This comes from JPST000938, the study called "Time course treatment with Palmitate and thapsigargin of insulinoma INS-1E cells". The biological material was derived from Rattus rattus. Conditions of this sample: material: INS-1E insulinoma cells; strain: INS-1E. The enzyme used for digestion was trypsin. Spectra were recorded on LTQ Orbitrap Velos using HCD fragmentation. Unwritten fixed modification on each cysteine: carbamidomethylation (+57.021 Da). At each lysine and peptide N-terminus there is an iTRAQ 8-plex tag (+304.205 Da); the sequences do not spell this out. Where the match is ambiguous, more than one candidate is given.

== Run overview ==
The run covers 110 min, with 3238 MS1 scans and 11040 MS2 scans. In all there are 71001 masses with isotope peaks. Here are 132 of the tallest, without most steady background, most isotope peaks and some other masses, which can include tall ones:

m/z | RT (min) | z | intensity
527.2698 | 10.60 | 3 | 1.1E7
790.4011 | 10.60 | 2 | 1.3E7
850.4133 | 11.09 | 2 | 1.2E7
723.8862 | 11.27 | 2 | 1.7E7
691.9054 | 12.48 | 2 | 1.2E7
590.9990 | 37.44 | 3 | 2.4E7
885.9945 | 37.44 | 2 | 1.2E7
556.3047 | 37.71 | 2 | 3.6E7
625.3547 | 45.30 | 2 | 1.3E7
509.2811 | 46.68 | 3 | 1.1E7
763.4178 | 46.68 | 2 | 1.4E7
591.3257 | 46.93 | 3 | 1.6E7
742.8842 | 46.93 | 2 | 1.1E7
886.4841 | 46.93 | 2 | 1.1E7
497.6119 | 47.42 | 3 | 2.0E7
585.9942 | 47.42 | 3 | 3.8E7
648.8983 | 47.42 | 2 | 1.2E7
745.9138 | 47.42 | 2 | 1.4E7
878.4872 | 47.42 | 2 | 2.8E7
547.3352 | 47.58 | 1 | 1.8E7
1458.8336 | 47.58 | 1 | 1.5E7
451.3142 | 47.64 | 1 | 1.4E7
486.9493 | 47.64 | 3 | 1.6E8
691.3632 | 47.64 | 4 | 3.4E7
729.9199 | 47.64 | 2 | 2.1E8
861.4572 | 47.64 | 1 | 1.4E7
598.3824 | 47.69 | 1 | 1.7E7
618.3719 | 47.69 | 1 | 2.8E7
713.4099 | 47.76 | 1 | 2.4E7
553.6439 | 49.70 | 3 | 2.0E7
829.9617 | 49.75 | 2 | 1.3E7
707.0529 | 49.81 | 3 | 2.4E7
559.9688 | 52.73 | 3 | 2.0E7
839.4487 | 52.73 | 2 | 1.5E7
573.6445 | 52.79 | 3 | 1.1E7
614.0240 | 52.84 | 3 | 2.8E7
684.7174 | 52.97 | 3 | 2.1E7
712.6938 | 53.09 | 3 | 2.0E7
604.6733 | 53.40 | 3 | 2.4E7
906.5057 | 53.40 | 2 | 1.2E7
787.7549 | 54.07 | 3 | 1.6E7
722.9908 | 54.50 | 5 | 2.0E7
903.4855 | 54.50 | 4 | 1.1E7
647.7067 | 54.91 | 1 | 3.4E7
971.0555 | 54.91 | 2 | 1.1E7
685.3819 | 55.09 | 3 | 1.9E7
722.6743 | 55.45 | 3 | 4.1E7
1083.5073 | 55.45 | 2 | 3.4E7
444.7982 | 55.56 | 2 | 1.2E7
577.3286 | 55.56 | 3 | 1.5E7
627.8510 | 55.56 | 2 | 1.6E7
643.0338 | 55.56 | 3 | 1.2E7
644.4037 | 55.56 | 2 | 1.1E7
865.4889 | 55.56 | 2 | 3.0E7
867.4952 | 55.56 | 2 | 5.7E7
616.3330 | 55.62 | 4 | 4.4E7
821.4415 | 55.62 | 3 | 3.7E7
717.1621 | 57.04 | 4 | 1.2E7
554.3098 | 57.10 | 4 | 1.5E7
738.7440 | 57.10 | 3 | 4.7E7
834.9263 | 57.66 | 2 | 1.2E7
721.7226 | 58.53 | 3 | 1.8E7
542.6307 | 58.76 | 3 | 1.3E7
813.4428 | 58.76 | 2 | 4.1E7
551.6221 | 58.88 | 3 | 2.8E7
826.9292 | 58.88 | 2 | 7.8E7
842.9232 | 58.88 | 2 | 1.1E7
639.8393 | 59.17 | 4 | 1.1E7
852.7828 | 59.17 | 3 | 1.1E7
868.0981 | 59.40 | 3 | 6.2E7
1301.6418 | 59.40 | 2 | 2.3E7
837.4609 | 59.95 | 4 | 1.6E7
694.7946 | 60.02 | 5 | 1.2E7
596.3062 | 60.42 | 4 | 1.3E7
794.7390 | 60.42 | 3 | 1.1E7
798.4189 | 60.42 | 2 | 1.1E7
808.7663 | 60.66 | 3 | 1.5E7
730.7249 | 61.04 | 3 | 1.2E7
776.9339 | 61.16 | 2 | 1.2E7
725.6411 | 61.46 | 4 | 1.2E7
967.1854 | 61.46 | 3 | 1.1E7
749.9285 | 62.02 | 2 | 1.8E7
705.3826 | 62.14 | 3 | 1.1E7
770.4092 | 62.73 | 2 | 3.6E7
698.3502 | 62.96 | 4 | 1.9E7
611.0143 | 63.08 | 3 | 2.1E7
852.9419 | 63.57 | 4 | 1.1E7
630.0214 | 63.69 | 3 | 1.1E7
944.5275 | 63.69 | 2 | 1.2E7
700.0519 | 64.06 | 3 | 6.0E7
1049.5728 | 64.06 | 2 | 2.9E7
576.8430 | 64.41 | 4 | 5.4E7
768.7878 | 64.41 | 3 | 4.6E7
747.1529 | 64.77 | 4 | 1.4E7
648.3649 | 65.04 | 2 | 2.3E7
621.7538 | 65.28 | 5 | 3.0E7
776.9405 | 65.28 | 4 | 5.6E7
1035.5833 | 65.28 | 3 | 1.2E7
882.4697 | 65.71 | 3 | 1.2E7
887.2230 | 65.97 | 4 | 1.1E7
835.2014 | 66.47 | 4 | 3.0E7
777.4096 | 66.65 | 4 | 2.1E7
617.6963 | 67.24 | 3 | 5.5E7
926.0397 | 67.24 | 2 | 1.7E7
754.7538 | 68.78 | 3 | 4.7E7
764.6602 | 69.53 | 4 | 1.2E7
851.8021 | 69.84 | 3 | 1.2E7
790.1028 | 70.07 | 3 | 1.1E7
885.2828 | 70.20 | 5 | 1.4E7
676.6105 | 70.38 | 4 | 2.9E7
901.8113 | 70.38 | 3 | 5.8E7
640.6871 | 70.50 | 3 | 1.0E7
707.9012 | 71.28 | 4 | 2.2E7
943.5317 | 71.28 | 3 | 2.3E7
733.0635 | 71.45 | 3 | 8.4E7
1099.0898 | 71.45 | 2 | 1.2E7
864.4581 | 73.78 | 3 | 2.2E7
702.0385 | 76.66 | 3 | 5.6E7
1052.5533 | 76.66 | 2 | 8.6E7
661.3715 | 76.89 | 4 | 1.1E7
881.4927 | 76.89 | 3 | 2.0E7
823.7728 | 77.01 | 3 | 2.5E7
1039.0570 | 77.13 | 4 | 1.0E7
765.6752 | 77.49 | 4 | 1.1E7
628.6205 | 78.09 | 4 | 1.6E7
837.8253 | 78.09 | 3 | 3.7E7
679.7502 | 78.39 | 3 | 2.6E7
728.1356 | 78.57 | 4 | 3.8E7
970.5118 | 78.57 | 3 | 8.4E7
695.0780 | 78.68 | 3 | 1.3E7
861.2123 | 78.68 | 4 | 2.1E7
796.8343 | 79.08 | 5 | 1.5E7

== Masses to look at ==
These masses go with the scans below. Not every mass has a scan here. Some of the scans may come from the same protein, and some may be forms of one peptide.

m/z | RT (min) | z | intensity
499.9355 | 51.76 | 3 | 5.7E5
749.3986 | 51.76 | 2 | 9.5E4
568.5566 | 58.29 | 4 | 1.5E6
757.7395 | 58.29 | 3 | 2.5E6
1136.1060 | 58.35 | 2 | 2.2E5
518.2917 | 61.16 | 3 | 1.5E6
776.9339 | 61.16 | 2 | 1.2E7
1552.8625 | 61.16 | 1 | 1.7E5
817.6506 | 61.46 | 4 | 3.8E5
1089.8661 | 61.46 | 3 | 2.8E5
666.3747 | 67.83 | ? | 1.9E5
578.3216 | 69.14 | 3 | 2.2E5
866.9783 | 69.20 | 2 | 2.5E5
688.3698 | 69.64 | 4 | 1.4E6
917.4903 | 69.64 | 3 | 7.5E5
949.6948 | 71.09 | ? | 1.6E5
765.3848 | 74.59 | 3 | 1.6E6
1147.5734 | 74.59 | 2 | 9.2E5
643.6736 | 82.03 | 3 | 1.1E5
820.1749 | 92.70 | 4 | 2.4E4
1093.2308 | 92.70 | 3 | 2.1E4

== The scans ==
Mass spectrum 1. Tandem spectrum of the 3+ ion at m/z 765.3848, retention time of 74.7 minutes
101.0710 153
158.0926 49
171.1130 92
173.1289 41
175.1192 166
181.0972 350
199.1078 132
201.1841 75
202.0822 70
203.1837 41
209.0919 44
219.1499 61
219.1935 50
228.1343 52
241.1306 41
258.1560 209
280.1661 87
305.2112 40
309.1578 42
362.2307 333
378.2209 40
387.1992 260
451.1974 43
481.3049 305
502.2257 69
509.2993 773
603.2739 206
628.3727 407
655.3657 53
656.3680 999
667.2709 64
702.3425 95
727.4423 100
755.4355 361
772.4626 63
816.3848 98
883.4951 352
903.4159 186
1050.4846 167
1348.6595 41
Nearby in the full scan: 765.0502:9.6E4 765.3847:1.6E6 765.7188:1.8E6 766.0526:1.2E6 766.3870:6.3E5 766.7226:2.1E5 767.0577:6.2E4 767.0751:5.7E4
Peak labels:
  101.07 imm. Q
  158.09 y1-NH3
  171.11 internal PT-CO
  175.12 y1
  181.10 internal PT-H2O
  199.11 internal PT
  202.08 internal SN
  228.13 internal VQ
  258.16 y2-CH4SO
  305.21 cleaved tag
  362.23 b1
  387.20 y3-CH4SO
  451.20 y3
  481.30 a2
  502.23 y4-CH4SO
  509.30 b2
  603.27 y5-CH4SO
  628.37 a3
  656.37 b3
  667.27 y5
  702.34 y6-CH4SO
  727.44 a4
  755.44 b4
  816.38 y7-CH4SO
  883.50 b5
  903.42 y8-CH4SO
  1050.48 y9-CH4SO
Putative peptide: GFFVQPTVFSNVTDEM[Oxidation]R [0.99]
From: Aldehyde dehydrogenase 1A1 (Aldh1a1, P51647, Rattus norvegicus) (or a close relative)

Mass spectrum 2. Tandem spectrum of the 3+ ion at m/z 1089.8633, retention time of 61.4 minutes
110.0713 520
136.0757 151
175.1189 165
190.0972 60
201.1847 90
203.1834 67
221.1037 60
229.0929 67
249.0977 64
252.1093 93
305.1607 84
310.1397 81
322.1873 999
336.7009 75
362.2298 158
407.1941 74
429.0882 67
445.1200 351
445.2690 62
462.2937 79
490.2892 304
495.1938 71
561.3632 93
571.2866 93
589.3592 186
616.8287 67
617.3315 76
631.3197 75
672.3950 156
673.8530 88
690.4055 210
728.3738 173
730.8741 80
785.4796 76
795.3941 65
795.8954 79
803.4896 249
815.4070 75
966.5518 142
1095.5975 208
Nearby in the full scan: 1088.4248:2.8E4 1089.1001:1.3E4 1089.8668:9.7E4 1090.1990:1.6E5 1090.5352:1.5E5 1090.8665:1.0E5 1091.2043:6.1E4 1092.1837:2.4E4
Peak labels:
  110.07 imm. H
  136.08 imm. Y
  175.12 y1
  229.09 internal NN
  252.11 internal HN
  305.16 y2-NH3
  310.14 internal PPD
  322.19 y2
  362.23 b1
  407.19 internal PPPD
  462.29 a2
  490.29 b2
  495.19 internal EHNN
  561.36 a3
  589.36 b3
  616.83 b8^2
  617.33 b8^2 iso1
  631.32 y5
  672.40 b4-H2O
  673.85 b9^2
  690.41 b4
  728.37 y6
  730.87 b10^2
  785.48 b5-H2O
  795.39 b11^2
  795.90 b11^2 iso1
  803.49 b5
  815.41 y7
  966.55 b6
  1095.60 b7
Putative peptide: GQVTLYEHNNELVTGNSYESPPPDFR [0.99]
From: Aladin WD repeat nucleoporin (Aaas, A0ABK0LBY3, Rattus norvegicus)

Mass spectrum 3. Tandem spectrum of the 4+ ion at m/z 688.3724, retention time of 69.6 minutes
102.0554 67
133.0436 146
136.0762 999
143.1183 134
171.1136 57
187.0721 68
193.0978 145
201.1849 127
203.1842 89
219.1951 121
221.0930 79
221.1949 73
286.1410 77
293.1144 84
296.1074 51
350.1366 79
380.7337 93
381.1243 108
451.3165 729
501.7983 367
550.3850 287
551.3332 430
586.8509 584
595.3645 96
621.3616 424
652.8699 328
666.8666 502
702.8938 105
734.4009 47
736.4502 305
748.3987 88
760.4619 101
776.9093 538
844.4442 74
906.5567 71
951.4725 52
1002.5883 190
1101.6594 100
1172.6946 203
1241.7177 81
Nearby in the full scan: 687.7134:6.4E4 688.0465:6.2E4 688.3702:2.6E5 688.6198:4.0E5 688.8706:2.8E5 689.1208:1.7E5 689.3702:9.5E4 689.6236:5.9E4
Peak labels:
  102.06 imm. E
  133.04 imm. C(cam)
  136.08 imm. Y
  143.12 internal VA-CO
  171.11 internal VA
  187.07 internal AD
  193.10 internal YG-CO
  221.09 internal YG
  286.14 internal GID
  293.11 internal YE
  350.14 internal GYE
  380.73 b4^2
  381.12 internal CYG
  451.32 y1
  501.80 b6^2
  550.39 y2
  551.33 b7^2
  586.85 b8^2
  666.87 b9^2
  736.45 y4
  748.40 b10^2
  760.46 b4
  776.91 b11^2
  906.56 y6
  951.47 b14^2
  1002.59 b6
  1101.66 b7
  1172.69 b8
Putative peptide: IRADIEVACYGYEGIDAVK [0.99]
From: Eukaryotic translation initiation factor 2 subunit 1 (Eif2s1, P68101, Rattus norvegicus)

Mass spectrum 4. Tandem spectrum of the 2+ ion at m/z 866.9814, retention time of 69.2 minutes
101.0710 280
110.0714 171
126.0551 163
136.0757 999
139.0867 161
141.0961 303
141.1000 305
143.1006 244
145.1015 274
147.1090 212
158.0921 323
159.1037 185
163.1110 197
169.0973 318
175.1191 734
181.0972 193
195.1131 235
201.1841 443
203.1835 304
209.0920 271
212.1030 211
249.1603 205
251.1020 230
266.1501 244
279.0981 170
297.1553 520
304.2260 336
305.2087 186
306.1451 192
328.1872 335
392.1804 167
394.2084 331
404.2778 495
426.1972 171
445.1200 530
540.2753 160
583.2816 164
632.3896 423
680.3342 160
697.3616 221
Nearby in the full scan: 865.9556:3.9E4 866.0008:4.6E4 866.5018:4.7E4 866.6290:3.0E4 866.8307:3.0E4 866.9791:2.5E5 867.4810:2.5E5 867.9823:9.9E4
Peak labels:
  101.07 imm. Q
  136.08 imm. Y
  158.09 y1-NH3
  175.12 y1
  266.15 internal PPA
  297.16 internal PAQ
  305.21 cleaved tag
  392.18 internal LDY
  394.21 internal QPPA
  404.28 b1
  426.20 internal PAQE
  583.28 y5-NH3
  632.39 b3
  680.33 y6-NH3
  697.36 y6
Putative peptide: VLDYIQPPAQER [0.90]
From: RNA binding motif protein 6 (Rbm6, A0A8I6A326, Rattus norvegicus)

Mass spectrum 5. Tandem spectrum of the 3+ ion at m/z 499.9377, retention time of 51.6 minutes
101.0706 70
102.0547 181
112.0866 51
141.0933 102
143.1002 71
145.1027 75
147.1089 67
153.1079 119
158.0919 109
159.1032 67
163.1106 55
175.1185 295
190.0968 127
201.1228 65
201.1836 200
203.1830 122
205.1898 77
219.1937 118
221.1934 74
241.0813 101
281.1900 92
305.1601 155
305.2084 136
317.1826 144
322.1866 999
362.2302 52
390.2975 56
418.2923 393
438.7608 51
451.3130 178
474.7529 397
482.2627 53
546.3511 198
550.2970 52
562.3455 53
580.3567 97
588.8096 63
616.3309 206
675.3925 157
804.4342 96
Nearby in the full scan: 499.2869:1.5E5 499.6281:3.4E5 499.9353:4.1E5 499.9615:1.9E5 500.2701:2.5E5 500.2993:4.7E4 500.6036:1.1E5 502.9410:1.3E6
Peak labels:
  112.09 imm. R-NH3
  158.09 y1-NH3
  175.12 y1
  201.12 internal LS
  305.16 y2-NH3
  305.21 cleaved tag
  317.18 b3^2
  322.19 y2
  362.23 b1
  474.75 b6^2
  550.30 y4
  588.81 b8^2
  616.33 b3-NH3
Putative peptide: GRDLSDLDFR [0.99]
From: RNA binding motif protein 6 (Rbm6, A0A8I6A326, Rattus norvegicus)

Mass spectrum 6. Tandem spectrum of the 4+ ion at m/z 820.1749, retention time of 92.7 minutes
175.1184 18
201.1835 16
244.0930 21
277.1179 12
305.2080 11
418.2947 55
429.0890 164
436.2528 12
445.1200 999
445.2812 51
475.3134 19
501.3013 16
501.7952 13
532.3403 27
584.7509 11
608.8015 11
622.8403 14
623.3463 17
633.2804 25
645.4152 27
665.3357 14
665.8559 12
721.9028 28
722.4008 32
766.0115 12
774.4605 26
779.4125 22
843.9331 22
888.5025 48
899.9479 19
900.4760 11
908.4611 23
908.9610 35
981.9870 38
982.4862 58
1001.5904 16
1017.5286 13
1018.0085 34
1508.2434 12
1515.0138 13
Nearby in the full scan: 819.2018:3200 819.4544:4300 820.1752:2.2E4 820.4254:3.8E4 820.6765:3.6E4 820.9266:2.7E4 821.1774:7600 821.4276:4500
Peak labels:
  175.12 y1
  305.21 cleaved tag
  418.29 b1
  475.31 b2
  532.34 b3
  608.80 y10^2
  633.28 y5
  645.42 b4
  665.34 y11^2
  721.90 y12^2
  722.40 y12^2 iso1
  774.46 b5
  779.41 y13^2
  843.93 y14^2
  888.50 b6
  899.95 y15-NH3^2
  908.46 y15^2
  908.96 y15^2 iso1
  981.99 y16^2
  982.49 y16^2 iso1
  1001.59 b7
  1017.53 y17^2
Putative peptide: IGGLENLNEAFEEDIIQSVLRPSNCR [0.99]
From: Wings apart-like protein homolog (Wapl, D4ADT3, Rattus norvegicus)

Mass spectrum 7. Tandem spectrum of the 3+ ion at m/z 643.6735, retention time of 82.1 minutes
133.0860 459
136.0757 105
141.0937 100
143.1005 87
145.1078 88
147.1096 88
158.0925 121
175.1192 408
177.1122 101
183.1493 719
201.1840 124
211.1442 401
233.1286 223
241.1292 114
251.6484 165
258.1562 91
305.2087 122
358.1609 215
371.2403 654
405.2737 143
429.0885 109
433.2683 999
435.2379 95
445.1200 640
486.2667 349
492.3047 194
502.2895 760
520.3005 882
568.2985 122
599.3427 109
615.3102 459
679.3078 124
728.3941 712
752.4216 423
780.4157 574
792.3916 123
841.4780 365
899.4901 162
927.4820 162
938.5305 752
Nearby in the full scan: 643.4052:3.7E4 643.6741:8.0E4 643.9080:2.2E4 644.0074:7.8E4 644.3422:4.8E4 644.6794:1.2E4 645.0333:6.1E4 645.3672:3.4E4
Peak labels:
  136.08 imm. Y
  158.09 y1-NH3
  175.12 y1
  258.16 y2-CH4SO
  305.21 cleaved tag
  358.16 internal LED
  371.24 y3-CH4SO
  405.27 a1
  433.27 b1
  435.24 y3
  486.27 y4-CH4SO
  492.30 a2
  502.29 b2-H2O
  520.30 b2
  568.30 internal PLLED
  599.34 b3-H2O
  615.31 y5-CH4SO
  679.31 y5
  728.39 y6-CH4SO
  752.42 a4
  780.42 b4
  792.39 y6
  841.48 y7-CH4SO
  899.49 a5
  927.48 b5
  938.53 y8-CH4SO
Putative peptide: QSPYFPLLEDLM[Oxidation]R [0.99]
From: Calmodulin-regulated spectrin-associated protein 1 (Camsap1, D3Z8E6, Rattus norvegicus)

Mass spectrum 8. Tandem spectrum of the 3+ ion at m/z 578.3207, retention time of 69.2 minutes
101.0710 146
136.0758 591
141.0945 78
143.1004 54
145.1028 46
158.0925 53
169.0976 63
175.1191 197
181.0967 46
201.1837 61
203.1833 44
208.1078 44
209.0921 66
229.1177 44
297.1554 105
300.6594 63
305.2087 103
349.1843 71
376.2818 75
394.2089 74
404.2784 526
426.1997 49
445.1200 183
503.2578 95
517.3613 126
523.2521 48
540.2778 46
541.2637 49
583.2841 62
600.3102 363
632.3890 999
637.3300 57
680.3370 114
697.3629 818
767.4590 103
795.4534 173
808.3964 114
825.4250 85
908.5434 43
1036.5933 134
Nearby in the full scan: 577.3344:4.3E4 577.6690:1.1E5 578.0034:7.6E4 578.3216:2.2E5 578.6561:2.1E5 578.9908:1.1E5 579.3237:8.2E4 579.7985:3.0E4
Same neutral mass as scan 4, at another charge and at about the same time. Recurring here: scan 4's b1, b3, y1 and y6.
Peak labels:
  101.07 imm. Q
  136.08 imm. Y
  158.09 y1-NH3
  169.10 internal PA
  175.12 y1
  229.12 internal LD
  297.16 internal PAQ
  300.66 y5^2
  305.21 cleaved tag
  349.18 y6^2
  376.28 a1
  394.21 internal QPPA
  404.28 b1
  426.20 internal PAQE
  503.26 y4
  517.36 b2
  523.25 internal PPAQE
  583.28 y5-NH3
  600.31 y5
  632.39 b3
  680.34 y6-NH3
  697.36 y6
  767.46 a4
  795.45 b4
  808.40 y7-NH3
  825.43 y7
  908.54 b5
  1036.59 b6
Putative peptide: VLDYIQPPAQER [0.99]
From: RNA binding motif protein 6 (Rbm6, A0A8I6A326, Rattus norvegicus)

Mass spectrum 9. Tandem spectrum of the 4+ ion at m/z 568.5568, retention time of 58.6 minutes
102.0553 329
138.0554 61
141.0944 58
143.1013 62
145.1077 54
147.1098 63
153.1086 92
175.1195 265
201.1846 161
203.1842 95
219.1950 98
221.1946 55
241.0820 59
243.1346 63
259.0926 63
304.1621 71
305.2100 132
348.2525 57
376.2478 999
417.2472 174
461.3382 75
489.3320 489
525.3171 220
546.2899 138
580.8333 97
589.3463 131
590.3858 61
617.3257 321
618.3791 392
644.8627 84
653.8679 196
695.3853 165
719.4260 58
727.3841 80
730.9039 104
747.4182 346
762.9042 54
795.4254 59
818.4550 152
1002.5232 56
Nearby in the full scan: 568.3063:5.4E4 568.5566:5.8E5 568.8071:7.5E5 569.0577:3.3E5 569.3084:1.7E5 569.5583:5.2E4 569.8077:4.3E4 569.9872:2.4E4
Peak labels:
  102.06 imm. E
  175.12 y1
  241.08 internal EE-H2O
  243.13 internal LE
  259.09 internal EE
  304.16 y2
  305.21 cleaved tag
  348.25 a1
  376.25 b1
  417.25 y3
  461.34 a2
  489.33 b2
  525.32 y6^2
  546.29 y4
  580.83 y7-NH3^2
  589.35 y7^2
  590.39 a3
  617.33 y5
  618.38 b3
  644.86 y8-H2O^2
  653.87 y8^2
  695.39 y9-CH4SO^2
  719.43 a4
  727.38 y9^2
  730.90 y10-CH4SO^2
  747.42 b4
  762.90 y10^2
  818.46 b5
Putative peptide: ALEEAM[Oxidation]EQKAELER [0.99]
From: Myosin-9 (Myh9, Q62812, Rattus norvegicus)

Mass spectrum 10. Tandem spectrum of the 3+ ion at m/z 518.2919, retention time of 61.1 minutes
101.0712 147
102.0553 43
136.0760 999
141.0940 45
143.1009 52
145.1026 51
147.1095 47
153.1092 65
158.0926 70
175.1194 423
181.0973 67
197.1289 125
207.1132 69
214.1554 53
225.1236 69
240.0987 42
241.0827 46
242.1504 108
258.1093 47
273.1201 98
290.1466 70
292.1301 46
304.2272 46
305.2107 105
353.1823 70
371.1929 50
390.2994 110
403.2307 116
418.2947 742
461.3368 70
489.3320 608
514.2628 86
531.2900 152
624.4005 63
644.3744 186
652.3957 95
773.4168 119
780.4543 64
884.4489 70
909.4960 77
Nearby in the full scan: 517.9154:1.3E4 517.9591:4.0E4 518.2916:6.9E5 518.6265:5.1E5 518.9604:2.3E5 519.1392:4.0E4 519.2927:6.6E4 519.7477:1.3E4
Peak labels:
  101.07 imm. Q
  102.06 imm. E
  136.08 imm. Y
  158.09 y1-NH3
  175.12 y1
  214.16 internal LQ-CO
  240.10 internal QE-H2O
  242.15 internal LQ
  258.11 internal QE
  273.12 y2-NH3
  290.15 y2
  292.13 internal YQ
  305.21 cleaved tag
  353.18 internal QEL-H2O
  371.19 internal QEL
  390.30 a1
  403.23 y3
  418.29 b1
  461.34 a2
  489.33 b2
  514.26 y4-NH3
  531.29 y4
  624.40 a3
  644.37 y5
  652.40 b3
  773.42 y6
  780.45 b4
  884.45 y7-NH3
  909.50 b5
Putative peptide: LAYQELQIDR [0.99]
From: ADP-ribosylation factor GTPase-activating protein 2 (Arfgap2, Q3MID3, Rattus norvegicus)

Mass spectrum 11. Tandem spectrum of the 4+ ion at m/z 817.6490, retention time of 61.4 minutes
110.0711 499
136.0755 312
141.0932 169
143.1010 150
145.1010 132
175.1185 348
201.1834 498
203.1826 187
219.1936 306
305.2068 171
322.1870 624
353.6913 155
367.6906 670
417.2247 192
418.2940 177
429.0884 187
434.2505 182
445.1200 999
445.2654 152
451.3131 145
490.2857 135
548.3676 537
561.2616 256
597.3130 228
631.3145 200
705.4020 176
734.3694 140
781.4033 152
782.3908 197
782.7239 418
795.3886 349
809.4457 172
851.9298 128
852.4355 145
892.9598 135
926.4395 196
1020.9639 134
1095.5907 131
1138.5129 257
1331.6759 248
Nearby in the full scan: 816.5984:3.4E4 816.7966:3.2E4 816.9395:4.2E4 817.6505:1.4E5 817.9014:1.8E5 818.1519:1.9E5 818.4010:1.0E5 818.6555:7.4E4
Same neutral mass as scan 2, at another charge and at about the same time. Recurring here: scan 2's b2, b7, b11^2, y1, y2 and y5.
Peak labels:
  110.07 imm. H
  136.08 imm. Y
  175.12 y1
  305.21 cleaved tag
  322.19 y2
  490.29 b2
  631.31 y5
  795.39 b11^2
  851.93 b12^2
  852.44 b12^2 iso1
  892.96 b13-NH3^2
  926.44 y8-H2O
  1095.59 b7
Putative peptide: GQVTLYEHNNELVTGNSYESPPPDFR [0.90]
From: Aladin WD repeat nucleoporin (Aaas, A0ABK0LBY3, Rattus norvegicus)

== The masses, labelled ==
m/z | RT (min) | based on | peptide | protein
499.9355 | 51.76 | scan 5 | GRDLSDLDFR | Rbm6
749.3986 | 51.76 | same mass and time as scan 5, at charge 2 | GRDLSDLDFR | Rbm6
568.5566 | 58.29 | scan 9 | ALEEAM[Oxidation]EQKAELER | Myh9
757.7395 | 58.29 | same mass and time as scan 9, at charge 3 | ALEEAM[Oxidation]EQKAELER | Myh9
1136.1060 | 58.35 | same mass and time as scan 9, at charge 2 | ALEEAM[Oxidation]EQKAELER | Myh9
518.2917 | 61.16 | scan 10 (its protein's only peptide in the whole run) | LAYQELQIDR | Arfgap2 (rests on one peptide)
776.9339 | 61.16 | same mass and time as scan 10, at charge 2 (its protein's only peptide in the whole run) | LAYQELQIDR | Arfgap2 (rests on one peptide)
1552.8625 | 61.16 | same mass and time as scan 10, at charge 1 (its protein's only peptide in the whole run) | LAYQELQIDR | Arfgap2 (rests on one peptide)
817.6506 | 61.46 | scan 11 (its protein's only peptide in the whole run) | GQVTLYEHNNELVTGNSYESPPPDFR | Aaas (rests on one peptide)
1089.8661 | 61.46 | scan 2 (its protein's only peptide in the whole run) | GQVTLYEHNNELVTGNSYESPPPDFR | Aaas (rests on one peptide)
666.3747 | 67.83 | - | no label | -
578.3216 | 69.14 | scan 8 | VLDYIQPPAQER | Rbm6
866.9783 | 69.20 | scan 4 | VLDYIQPPAQER | Rbm6
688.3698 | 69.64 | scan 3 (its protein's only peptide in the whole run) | IRADIEVACYGYEGIDAVK | Eif2s1 (rests on one peptide)
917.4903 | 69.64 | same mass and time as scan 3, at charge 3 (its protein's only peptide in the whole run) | IRADIEVACYGYEGIDAVK | Eif2s1 (rests on one peptide)
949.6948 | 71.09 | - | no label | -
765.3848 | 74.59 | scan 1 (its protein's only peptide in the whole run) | GFFVQPTVFSNVTDEM[Oxidation]R | Aldh1a1 (or a close relative) (rests on one peptide)
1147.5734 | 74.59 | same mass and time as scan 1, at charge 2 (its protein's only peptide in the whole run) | GFFVQPTVFSNVTDEM[Oxidation]R | Aldh1a1 (or a close relative) (rests on one peptide)
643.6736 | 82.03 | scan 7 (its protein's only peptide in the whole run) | QSPYFPLLEDLM[Oxidation]R | Camsap1 (rests on one peptide)
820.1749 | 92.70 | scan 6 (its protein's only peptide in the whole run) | IGGLENLNEAFEEDIIQSVLRPSNCR | Wapl (rests on one peptide)
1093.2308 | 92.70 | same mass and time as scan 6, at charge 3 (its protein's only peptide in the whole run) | IGGLENLNEAFEEDIIQSVLRPSNCR | Wapl (rests on one peptide)

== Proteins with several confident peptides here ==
- Scans 4, 5 and 8: 2 peptides of RNA binding motif protein 6 (Rbm6, A0A8I6A326, Rattus norvegicus). These scans cover residues 198-207 and 293-304 of its 1120 residues.